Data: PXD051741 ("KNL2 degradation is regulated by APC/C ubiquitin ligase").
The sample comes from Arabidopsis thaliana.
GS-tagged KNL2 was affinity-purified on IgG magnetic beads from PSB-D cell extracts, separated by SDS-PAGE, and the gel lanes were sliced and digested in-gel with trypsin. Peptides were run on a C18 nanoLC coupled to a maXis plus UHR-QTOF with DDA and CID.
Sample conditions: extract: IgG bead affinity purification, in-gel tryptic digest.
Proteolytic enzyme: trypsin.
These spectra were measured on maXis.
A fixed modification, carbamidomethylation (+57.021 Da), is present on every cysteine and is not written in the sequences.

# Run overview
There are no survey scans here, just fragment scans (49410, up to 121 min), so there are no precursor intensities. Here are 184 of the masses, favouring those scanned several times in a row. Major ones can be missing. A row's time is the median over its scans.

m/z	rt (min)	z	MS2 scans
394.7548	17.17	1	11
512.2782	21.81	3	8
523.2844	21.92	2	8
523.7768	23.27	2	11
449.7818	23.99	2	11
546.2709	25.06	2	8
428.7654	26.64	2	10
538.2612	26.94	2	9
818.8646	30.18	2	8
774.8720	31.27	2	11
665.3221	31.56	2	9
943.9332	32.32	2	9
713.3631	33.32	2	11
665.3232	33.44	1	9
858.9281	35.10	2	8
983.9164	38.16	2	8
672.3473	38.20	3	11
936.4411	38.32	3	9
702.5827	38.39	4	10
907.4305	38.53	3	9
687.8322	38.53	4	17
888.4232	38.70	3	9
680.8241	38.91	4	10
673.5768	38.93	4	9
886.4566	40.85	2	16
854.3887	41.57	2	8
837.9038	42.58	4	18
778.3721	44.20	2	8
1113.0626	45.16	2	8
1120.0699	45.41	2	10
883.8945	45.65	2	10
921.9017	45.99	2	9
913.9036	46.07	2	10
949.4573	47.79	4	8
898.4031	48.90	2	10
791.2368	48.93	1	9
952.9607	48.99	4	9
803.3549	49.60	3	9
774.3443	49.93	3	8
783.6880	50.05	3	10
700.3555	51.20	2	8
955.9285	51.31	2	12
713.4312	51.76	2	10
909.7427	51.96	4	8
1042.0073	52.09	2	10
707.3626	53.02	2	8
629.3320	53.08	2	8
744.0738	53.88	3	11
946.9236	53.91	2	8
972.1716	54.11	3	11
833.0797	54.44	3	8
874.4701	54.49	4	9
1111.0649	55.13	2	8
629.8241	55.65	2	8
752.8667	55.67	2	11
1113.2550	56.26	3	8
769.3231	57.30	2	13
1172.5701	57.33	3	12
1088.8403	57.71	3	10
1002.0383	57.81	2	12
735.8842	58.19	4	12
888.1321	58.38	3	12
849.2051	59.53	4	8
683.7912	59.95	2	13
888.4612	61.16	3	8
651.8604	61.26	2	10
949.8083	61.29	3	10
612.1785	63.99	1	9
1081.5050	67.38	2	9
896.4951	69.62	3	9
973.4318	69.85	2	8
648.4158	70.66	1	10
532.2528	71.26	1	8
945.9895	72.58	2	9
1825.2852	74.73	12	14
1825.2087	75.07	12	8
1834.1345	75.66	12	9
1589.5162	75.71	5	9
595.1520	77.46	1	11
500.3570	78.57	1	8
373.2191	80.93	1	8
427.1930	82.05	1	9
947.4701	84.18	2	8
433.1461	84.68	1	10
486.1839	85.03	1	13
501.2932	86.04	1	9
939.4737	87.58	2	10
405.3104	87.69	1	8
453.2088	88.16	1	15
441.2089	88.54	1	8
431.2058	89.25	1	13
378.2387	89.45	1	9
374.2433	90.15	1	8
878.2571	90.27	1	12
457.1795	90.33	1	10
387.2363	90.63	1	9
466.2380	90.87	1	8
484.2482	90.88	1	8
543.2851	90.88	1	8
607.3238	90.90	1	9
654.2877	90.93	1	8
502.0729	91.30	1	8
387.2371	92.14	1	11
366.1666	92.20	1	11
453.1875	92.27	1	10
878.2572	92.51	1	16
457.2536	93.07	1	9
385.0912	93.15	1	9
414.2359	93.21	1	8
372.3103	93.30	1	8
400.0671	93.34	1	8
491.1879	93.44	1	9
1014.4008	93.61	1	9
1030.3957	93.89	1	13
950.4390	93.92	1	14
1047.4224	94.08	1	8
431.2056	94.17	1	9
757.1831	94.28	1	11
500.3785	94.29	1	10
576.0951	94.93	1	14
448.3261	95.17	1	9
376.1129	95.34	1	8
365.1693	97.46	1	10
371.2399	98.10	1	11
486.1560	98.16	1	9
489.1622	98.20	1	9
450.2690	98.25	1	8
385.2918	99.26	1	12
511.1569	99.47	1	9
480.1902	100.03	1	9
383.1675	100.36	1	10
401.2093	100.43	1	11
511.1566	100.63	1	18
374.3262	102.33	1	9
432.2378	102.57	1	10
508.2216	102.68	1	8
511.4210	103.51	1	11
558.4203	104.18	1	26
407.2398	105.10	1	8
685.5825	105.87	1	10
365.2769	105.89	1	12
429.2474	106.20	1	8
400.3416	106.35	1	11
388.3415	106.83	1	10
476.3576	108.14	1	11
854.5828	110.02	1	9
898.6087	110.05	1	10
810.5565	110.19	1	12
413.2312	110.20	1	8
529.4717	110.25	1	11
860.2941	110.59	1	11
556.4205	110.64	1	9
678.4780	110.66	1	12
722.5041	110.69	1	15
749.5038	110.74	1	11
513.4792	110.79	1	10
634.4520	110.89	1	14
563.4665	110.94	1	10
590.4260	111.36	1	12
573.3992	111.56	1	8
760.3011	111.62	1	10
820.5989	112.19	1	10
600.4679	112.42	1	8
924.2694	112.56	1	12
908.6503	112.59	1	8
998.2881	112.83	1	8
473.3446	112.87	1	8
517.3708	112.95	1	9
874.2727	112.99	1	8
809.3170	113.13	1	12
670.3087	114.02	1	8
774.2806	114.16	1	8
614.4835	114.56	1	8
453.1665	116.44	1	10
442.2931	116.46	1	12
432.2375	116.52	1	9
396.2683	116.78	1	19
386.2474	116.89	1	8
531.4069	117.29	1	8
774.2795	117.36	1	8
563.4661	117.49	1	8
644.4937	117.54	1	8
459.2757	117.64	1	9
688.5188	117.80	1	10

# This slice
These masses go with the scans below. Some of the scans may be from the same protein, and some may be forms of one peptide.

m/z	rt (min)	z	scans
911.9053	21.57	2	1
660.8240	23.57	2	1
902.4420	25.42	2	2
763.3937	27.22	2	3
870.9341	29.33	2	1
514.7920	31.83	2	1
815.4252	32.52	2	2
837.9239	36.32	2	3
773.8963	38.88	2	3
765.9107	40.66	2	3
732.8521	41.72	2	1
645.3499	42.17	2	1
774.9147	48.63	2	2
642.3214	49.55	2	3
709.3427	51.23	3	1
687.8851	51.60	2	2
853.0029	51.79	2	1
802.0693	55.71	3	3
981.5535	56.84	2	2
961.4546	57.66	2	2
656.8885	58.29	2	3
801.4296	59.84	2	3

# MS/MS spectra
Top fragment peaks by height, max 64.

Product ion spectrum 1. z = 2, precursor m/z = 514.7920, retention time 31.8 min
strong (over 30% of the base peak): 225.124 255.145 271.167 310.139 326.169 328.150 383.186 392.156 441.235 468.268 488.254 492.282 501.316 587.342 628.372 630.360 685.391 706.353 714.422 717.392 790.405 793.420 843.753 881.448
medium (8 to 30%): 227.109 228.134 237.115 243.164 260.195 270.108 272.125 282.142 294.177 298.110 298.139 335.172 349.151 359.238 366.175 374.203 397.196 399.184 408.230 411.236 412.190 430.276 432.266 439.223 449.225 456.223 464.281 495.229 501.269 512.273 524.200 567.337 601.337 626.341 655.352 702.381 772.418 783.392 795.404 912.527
Peptide: no reliable match

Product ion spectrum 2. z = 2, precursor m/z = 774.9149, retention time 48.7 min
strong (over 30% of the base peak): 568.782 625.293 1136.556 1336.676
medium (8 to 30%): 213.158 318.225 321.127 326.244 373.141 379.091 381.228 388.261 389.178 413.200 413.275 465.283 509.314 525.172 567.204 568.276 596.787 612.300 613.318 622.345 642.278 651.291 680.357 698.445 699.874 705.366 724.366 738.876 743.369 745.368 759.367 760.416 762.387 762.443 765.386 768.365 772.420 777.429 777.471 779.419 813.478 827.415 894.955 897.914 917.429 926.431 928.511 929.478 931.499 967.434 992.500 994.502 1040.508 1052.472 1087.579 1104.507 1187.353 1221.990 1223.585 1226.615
Peptide: VILSPIDSVADTYR
Confidence in the match: 90%
Competing matches: none found
From: Vacuolar protein sorting-associated protein 53 A (VPS53, Q0WQF4)
Peak annotations: 625.29 (y5); 724.37 (y6); 926.43 (y8); 1136.56 (y10); 568.78 (y10^2+); 1223.59 (y11); 612.30 (y11^2+); 1336.68 (y12); 213.16 (b2); 326.24 (b3); 413.28 (b4); 413.20 (SPID internal)

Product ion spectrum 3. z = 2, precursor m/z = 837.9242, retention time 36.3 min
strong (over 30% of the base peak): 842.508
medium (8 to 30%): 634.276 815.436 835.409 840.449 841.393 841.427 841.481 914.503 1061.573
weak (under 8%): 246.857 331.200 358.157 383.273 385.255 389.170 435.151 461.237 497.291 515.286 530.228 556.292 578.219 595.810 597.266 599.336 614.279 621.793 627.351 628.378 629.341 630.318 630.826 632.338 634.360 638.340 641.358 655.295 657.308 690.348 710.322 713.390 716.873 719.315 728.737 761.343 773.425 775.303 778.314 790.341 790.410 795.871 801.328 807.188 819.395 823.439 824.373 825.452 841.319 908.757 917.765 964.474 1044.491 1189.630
Peptide: ALEDGQFVTSNQPIR
Confidence in the match: 90%
Competing matches: none found
From: Protein MODIFIER OF SNC1 1 (MOS1, Q9SB63)
Peak annotations: 385.26 (y3); 627.35 (y5); 815.44 (y7); 914.50 (y8); 1061.57 (y9); 1189.63 (y10); 614.28 (b6); 761.34 (b7)

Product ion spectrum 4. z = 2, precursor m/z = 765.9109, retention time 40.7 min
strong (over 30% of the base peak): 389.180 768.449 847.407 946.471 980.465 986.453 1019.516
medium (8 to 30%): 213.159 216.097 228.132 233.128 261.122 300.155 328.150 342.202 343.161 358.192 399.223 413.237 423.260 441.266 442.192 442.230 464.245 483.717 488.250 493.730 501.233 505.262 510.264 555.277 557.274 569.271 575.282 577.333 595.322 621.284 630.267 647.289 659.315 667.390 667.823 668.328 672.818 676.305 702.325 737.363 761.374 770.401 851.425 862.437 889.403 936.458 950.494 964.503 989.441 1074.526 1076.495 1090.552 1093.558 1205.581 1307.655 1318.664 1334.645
Peptide: VLLDAPCSGTGIISK
Confidence in the match: 90%
Competing matches: none found
From: 25S rRNA (cytosine-C(5))-methyltransferase NOP2A (NOP2A, Q9FG73)
Peak annotations: 1019.52 (y10); 510.26 (y10^2+); 1090.55 (y11); 1205.58 (y12); 1318.66 (y13); 213.16 (b2); 441.27 (b4); 423.26 (b4-H2O)

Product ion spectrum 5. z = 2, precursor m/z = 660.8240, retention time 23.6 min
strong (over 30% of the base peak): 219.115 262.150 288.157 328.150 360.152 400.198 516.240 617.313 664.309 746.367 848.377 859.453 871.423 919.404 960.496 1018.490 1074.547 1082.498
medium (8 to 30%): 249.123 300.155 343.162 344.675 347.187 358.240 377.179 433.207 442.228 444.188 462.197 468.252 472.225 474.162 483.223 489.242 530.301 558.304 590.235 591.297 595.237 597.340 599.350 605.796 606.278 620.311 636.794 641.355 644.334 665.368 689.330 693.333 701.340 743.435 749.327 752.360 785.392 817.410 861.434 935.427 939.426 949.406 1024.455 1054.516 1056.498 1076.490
Peptide: M[+15.9949]VNTLGVENEAK
Confidence in the match: 90%
Competing matches: none found
From: Mitotic spindle checkpoint protein MAD1 (MAD1, Q9LTY1)
Peak annotations: 347.19 (y3); 746.37 (y7); 859.45 (y8); 960.50 (y9); 1074.55 (y10); 462.20 (b4); 444.19 (b4-H2O); 219.12 (a2)

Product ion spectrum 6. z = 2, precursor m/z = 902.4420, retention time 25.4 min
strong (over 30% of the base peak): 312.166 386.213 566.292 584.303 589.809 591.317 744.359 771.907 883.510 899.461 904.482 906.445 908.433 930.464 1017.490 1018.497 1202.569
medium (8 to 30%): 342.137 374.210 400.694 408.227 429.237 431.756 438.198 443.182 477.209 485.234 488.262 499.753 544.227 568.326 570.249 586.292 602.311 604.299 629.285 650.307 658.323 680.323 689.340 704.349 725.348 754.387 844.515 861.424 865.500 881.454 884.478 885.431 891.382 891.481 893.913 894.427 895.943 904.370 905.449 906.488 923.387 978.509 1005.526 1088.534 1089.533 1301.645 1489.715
Peptide: GVSASTVNASSVEQTPNR
Confidence in the match: 90%
Competing matches: none found
From: Protein NEDD1 (NEDD1, B3H5K9)
Peak annotations: 386.21 (y3); 744.36 (y6); 930.46 (y8); 1017.49 (y9); 1088.53 (y10); 1202.57 (y11); 1301.65 (y12); 1489.72 (y14); 602.31 (b7); 485.23 (b6-H2O); 584.30 (b7-H2O); 1018.50 (y9 isotope)

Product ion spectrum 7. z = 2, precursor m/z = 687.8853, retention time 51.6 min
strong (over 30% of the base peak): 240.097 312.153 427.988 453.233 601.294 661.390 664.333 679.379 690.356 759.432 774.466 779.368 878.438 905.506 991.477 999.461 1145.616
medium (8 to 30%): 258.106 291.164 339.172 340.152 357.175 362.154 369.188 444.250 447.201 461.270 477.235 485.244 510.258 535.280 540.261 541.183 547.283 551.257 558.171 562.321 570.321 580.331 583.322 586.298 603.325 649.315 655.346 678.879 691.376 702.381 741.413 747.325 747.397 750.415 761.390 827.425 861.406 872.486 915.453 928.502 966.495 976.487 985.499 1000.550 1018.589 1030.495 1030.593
Peptide: QEVLMLVTNSLK
Confidence in the match: 99%
Competing matches: none found
From: AP-1 complex subunit gamma-1 (GAMMA-ADR, Q84K16) (or a close relative)
Peak annotations: 461.27 (y4); 562.32 (y5); 661.39 (y6); 774.47 (y7); 905.51 (y8); 1018.59 (y9); 258.11 (b2); 357.18 (b3); 601.29 (b5); 444.25 (y4-NH3); 240.10 (b2-H2O); 339.17 (b3-H2O); 340.15 (b3-NH3); 453.23 (b4-NH3); 678.88 (parent-H2O^2+); 679.38 (parent-NH3^2+)

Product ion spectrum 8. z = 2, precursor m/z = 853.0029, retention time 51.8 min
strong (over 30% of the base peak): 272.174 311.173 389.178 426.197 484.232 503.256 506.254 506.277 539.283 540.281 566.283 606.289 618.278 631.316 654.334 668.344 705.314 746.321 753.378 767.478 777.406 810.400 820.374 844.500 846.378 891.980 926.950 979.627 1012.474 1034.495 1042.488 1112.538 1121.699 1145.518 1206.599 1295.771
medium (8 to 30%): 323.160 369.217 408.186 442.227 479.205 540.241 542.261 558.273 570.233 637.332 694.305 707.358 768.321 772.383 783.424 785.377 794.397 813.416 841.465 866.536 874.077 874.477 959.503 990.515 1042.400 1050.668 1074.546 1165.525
Peptide: NPVVSSAALVSGLHLLK
Confidence in the match: 90%
Competing matches: none found
From: Coatomer subunit gamma (At4g34450, Q0WW26)
Peak annotations: 767.48 (y7); 866.54 (y8); 979.63 (y9); 1050.67 (y10); 1121.70 (y11); 1295.77 (y13); 311.17 (b3); 566.28 (b6-H2O); 637.33 (b7-H2O); 844.50 (parent-NH3^2+)

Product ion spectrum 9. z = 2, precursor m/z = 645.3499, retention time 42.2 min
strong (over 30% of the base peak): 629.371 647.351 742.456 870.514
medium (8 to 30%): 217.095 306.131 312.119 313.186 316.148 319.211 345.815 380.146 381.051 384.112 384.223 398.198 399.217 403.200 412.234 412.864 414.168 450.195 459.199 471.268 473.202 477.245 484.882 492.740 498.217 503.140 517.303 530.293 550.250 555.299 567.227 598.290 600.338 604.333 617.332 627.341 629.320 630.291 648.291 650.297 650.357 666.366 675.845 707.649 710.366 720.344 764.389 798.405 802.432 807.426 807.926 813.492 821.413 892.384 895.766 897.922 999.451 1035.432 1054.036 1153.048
Peptide: ASGGFGALIINNR
Confidence in the match: 90%
Competing matches: none found
From: Monocopper oxidase-like protein SKS2 (SKS2, Q9FHN6)
Peak annotations: 403.20 (y3); 629.37 (y5); 742.46 (y6); 813.49 (y7); 870.51 (y8); 459.20 (b6-H2O)

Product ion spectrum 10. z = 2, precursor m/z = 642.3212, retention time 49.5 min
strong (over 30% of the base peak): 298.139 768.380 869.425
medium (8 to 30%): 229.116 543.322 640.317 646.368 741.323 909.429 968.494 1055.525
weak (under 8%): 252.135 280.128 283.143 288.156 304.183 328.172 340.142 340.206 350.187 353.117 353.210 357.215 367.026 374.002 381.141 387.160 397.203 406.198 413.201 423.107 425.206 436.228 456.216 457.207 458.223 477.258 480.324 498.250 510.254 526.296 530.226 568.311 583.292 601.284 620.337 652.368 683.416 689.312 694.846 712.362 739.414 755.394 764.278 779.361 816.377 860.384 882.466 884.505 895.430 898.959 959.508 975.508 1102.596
Peptide: DLSVTGAGFNFR
Confidence in the match: 99%
Competing matches: none found
From: Vacuolar protein sorting-associated protein 53 A (VPS53, Q0WQF4)
Peak annotations: 436.23 (y3); 583.29 (y4); 640.32 (y5); 768.38 (y7); 869.43 (y8); 968.49 (y9); 1055.53 (y10); 229.12 (b2); 298.14 (b3-H2O); 397.20 (b4-H2O); 498.25 (b5-H2O); 288.16 (a3)

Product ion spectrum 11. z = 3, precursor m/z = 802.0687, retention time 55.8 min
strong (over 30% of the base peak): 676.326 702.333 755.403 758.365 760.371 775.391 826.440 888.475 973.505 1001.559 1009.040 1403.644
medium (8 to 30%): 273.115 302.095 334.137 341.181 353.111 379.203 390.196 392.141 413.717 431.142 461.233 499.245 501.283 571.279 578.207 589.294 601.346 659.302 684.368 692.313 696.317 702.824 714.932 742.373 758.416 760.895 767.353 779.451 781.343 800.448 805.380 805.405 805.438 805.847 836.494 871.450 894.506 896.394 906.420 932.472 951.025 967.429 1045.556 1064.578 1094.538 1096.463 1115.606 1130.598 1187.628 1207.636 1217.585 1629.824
Peptide: RVDEALAAFDEGEILVSQANEK
Confidence in the match: 99%
Competing matches: none found
From: Exocyst complex component EXO84B (EXO84B, Q9LTB0)
Peak annotations: 390.20 (y3); 461.23 (y4); 589.29 (y5); 676.33 (y6); 775.39 (y7); 888.48 (y8); 1001.56 (y9); 501.28 (y9^2+); 1130.60 (y10); 1187.63 (y11); 571.28 (b5); 684.37 (b6); 755.40 (b7); 826.44 (b8); 413.72 (b8^2+); 973.51 (b9); 1217.59 (b11); 1403.64 (b13); 702.33 (b13^2+); 1629.82 (b15); 659.30 (y6-NH3); 758.37 (y7-NH3); 871.45 (y8-NH3); 302.10 (DEG internal); 334.14 (AFD internal); 392.14 (FDE internal); 431.14 (DEGE internal)

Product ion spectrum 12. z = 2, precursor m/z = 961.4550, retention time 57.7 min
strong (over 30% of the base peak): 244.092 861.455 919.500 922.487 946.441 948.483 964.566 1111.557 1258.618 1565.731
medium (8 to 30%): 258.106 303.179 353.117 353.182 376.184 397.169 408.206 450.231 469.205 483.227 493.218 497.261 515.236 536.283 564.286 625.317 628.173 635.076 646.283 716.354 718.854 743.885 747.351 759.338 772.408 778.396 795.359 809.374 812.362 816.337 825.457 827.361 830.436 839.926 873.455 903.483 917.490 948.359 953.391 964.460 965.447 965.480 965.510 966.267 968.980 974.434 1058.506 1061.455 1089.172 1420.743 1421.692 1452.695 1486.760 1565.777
Peptide: DQIGSYFYSPSLNFQR
Confidence in the match: 99%
Competing matches: none found
From: Monocopper oxidase-like protein SKS2 (SKS2, Q9FHN6)
Peak annotations: 303.18 (y2); 564.29 (y4); 861.46 (y7); 948.48 (y8); 1111.56 (y9); 1258.62 (y10); 1421.69 (y11); 1565.73 (y13); 839.93 (y14^2+); 244.09 (b2); 974.43 (b8); 1061.46 (b9); 397.17 (b4-NH3); 483.23 (b5-H2O); 646.28 (b6-H2O)

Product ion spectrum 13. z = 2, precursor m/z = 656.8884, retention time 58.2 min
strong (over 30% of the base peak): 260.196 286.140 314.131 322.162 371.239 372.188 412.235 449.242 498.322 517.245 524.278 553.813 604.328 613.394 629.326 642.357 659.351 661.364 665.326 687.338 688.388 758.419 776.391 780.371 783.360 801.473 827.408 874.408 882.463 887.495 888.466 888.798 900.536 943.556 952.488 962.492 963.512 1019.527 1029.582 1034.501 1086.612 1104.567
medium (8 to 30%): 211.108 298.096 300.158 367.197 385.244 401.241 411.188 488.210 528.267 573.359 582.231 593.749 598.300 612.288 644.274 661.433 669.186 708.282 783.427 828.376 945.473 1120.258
Peptide: LLGEVLDEALLK
Confidence in the match: 99%
Competing matches: none found
From: Exocyst complex component SEC15B (SEC15B, F4JHH5)
Peak annotations: 260.20 (y2); 573.36 (y5); 688.39 (y6); 801.47 (y7); 401.24 (y7^2+); 900.54 (y8); 1029.58 (y9); 1086.61 (y10)

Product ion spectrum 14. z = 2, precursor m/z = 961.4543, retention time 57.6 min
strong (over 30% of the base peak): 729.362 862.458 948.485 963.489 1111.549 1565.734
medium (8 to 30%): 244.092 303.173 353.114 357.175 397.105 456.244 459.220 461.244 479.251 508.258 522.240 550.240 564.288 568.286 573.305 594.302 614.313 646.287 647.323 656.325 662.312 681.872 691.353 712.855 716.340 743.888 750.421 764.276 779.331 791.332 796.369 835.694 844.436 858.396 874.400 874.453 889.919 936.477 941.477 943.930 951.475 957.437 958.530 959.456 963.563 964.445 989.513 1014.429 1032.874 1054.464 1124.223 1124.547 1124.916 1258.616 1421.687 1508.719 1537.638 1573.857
Same precursor as scan 12 and at about the same time. Shared peaks include scan 12's b2, y2, y4, y8, y9, y10, y11 and y13.
Peptide: DQIGSYFYSPSLNFQR
Confidence in the match: 99%
Competing matches: none found
From: Monocopper oxidase-like protein SKS2 (SKS2, Q9FHN6)
Peak annotations: 303.17 (y2); 564.29 (y4); 948.49 (y8); 1111.55 (y9); 1258.62 (y10); 1421.69 (y11); 1508.72 (y12); 1565.73 (y13); 244.09 (b2); 357.18 (b3); 844.44 (y7-NH3); 646.29 (b6-H2O)

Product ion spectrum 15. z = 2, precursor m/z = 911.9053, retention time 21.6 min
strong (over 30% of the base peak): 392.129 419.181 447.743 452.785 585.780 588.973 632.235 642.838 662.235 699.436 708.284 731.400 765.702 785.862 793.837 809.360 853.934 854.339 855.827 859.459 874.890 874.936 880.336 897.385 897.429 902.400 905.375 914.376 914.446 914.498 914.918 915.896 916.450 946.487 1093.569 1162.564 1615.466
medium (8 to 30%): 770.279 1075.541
Peptide: SNNTDESESQTAGEVVR
Confidence in the match: 90%
Competing matches: none found
From: DNA topoisomerase 3-alpha (TOP3A, Q9LVP1)
Peak annotations: 731.40 (y7); 859.46 (y8); 946.49 (y9); 1075.54 (y10); 1162.56 (y11)

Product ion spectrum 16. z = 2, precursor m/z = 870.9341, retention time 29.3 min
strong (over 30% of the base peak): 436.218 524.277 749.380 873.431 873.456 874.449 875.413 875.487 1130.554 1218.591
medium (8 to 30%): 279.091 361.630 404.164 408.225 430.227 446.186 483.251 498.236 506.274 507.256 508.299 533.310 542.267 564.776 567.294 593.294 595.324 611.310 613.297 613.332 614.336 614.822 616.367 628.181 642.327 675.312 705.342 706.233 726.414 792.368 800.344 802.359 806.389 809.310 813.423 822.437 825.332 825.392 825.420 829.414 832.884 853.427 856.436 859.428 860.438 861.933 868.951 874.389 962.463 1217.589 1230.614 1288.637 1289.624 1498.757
Peptide: QNPLASPAPSYSQPQR
Confidence in the match: 90%
Competing matches: none found
From: Protein IQ-DOMAIN 14 (IQD14, Q8LPG9)
Peak annotations: 962.46 (y8); 1130.55 (y10); 1217.59 (y11); 1288.64 (y12); 1498.76 (y14); 524.28 (b5); 611.31 (b6); 436.22 (b4-NH3); 506.27 (b5-H2O); 507.26 (b5-NH3); 593.29 (b6-H2O); 859.43 (b9-NH3); 861.93 (parent-H2O^2+); 860.44 (b9-NH3 isotope)

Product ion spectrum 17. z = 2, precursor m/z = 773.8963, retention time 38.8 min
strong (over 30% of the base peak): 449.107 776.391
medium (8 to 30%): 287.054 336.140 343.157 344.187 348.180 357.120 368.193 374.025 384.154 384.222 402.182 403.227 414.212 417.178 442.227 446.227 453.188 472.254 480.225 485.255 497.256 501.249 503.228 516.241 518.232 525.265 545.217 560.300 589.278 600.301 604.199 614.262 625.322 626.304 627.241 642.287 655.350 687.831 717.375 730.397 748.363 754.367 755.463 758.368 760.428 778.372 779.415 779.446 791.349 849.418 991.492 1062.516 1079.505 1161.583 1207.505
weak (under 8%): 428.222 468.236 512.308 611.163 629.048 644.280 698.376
Peptide: GGTGIVAAATGMDGQIK
Confidence in the match: 90%
Competing matches: none found
From: Vacuolar protein sorting-associated protein 53 A (VPS53, Q0WQF4)
Peak annotations: 560.30 (y5); 748.36 (y7); 849.42 (y8); 991.49 (y10); 1062.52 (y11); 1161.58 (y12); 698.38 (b9); 368.19 (b5-H2O)

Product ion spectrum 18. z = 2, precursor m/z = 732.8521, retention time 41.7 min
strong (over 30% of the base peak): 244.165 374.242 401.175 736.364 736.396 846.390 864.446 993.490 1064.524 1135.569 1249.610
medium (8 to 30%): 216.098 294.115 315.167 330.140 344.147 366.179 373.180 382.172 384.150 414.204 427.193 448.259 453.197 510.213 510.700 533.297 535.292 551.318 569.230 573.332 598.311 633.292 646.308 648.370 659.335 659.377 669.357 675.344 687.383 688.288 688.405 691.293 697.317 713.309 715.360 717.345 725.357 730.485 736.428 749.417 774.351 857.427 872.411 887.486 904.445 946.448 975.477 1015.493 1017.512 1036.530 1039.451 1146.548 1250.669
Peptide: SQNAAEDTLSGMLK
Confidence in the match: 99%
Competing matches: none found
From: a variant or close relative of Exocyst complex component SEC15B (SEC15B, F4JHH5)
Peak annotations: 448.26 (y4); 535.29 (y5); 648.37 (y6); 749.42 (y7); 864.45 (y8); 993.49 (y9); 1064.52 (y10); 1135.57 (y11); 1249.61 (y12); 216.10 (b2); 330.14 (b3); 401.18 (b4); 975.48 (y9-H2O); 384.15 (b4-NH3); 373.18 (a4)

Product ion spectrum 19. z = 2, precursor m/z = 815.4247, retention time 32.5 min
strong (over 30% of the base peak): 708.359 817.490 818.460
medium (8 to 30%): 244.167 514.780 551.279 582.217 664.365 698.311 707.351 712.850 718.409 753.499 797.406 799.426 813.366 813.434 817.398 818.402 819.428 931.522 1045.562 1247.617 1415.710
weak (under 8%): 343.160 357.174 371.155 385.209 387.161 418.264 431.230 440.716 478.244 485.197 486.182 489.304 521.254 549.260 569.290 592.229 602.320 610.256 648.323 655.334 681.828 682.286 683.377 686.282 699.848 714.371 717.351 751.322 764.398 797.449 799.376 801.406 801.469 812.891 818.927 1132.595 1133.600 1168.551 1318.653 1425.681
Peptide: TLPADSNNVASAAGITK
Confidence in the match: 99%
Competing matches: none found
From: YTH domain-containing protein ECT2 (ECT2, Q9LJE5)
Peak annotations: 418.26 (y4); 489.30 (y5); 718.41 (y8); 817.49 (y9); 931.52 (y10); 1045.56 (y11); 1132.60 (y12); 1247.62 (y13); 1318.65 (y14); 1415.71 (y15); 708.36 (y15^2+); 813.37 (b8); 514.78 (y11-NH3^2+); 699.85 (y15-NH3^2+); 371.16 (PADS internal); 485.20 (PADSN internal); 1133.60 (y12 isotope)

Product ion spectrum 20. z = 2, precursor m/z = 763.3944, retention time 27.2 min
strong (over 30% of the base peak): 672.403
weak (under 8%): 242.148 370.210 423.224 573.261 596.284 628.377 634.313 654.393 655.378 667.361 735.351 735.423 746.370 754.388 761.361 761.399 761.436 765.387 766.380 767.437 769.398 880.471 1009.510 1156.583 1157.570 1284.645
Peptide: LQQFENVQNLHR
Confidence in the match: 90%
Competing matches: none found
From: Protein VAC14 homolog (VAC14, Q9ZU97)
Peak annotations: 667.36 (y5); 880.47 (y7); 1009.51 (y8); 1156.58 (y9); 1284.65 (y10); 242.15 (b2); 370.21 (b3); 634.31 (y10-NH3^2+); 754.39 (parent-H2O^2+)

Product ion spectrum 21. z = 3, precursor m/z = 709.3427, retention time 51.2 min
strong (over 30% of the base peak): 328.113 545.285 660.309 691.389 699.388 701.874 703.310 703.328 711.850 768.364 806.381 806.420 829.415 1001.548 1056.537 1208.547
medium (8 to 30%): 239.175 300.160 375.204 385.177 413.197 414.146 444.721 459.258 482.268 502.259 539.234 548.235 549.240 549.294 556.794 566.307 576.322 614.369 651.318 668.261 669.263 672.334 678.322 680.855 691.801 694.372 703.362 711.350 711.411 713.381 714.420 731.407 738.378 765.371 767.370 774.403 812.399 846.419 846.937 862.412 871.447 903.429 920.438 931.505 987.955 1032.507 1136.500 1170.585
Peptide: no reliable match

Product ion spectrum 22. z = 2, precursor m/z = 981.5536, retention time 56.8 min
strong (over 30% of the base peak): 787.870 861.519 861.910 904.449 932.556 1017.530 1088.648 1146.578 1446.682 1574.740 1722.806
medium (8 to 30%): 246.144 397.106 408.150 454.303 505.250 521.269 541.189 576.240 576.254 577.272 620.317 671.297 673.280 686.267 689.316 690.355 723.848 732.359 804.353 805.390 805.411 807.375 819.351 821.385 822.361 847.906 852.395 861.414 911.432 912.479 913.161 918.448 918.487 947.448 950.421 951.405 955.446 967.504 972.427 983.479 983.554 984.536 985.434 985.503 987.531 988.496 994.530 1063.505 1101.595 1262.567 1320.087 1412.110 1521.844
Peptide: VELVGTQFGVAPPNVPLPK
Confidence in the match: 90%
Competing matches: none found
From: COBRA-like protein 7 (COBL7, Q8GZ17)
Peak annotations: 454.30 (y4); 861.52 (y8); 932.56 (y9); 1088.65 (y11); 1521.84 (y15); 1101.60 (b11)

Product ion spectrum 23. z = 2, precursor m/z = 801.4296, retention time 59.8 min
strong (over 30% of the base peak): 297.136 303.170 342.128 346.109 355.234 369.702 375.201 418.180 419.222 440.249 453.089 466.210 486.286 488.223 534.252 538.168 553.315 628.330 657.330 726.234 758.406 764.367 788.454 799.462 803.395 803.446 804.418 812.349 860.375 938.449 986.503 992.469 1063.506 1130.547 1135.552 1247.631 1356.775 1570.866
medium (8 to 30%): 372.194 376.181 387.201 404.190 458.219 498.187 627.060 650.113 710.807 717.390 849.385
Peptide: QLLLAAIDMVDANSK
Confidence in the match: 90%
Competing matches: none found
From: 25S rRNA (cytosine-C(5))-methyltransferase NOP2A (NOP2A, Q9FG73)
Peak annotations: 419.22 (y4); 534.25 (y5); 764.37 (y7); 992.47 (y9); 1063.51 (y10); 1247.63 (y12); 355.23 (b3); 488.22 (y9-NH3^2+)

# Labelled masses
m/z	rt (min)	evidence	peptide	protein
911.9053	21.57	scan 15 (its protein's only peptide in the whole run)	SNNTDESESQTAGEVVR	TOP3A (rests on one peptide)
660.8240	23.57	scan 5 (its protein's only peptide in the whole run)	M[+15.9949]VNTLGVENEAK	MAD1 (rests on one peptide)
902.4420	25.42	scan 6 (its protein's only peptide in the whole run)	GVSASTVNASSVEQTPNR	NEDD1 (rests on one peptide)
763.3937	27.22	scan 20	LQQFENVQNLHR	VAC14
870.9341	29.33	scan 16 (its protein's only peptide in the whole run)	QNPLASPAPSYSQPQR	IQD14 (rests on one peptide)
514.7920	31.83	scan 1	unknown	-
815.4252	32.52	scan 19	TLPADSNNVASAAGITK	ECT2
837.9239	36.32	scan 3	ALEDGQFVTSNQPIR	MOS1
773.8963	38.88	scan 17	GGTGIVAAATGMDGQIK	VPS53
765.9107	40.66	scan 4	VLLDAPCSGTGIISK	NOP2A
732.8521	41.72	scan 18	SQNAAEDTLSGMLK	a variant or close relative of SEC15B
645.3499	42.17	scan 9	ASGGFGALIINNR	SKS2
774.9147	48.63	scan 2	VILSPIDSVADTYR	VPS53
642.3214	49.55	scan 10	DLSVTGAGFNFR	VPS53
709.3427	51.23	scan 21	unknown	-
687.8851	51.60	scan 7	QEVLMLVTNSLK	GAMMA-ADR (or a close relative)
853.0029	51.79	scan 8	NPVVSSAALVSGLHLLK	At4g34450
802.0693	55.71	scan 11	RVDEALAAFDEGEILVSQANEK	EXO84B
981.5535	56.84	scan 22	VELVGTQFGVAPPNVPLPK	COBL7
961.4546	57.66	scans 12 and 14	DQIGSYFYSPSLNFQR	SKS2
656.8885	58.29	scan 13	LLGEVLDEALLK	SEC15B
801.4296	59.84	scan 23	QLLLAAIDMVDANSK	NOP2A

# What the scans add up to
- Scans 2, 10 and 17: 3 peptides of Vacuolar protein sorting-associated protein 53 A (VPS53, Q0WQF4). These scans cover residues 378-389, 486-502 and 697-710 of its 828 residues.
- Scans 4 and 23: 2 peptides of 25S rRNA (cytosine-C(5))-methyltransferase NOP2A (NOP2A, Q9FG73). These scans cover residues 434-448 and 470-484 of its 682 residues.
- Scans 9, 12 and 14: 2 peptides of Monocopper oxidase-like protein SKS2 (SKS2, Q9FHN6). These scans cover residues 119-147 of its 592 residues.
- Scans 13 and 18: 2 peptides of Exocyst complex component SEC15B (SEC15B, F4JHH5) or of its close relatives.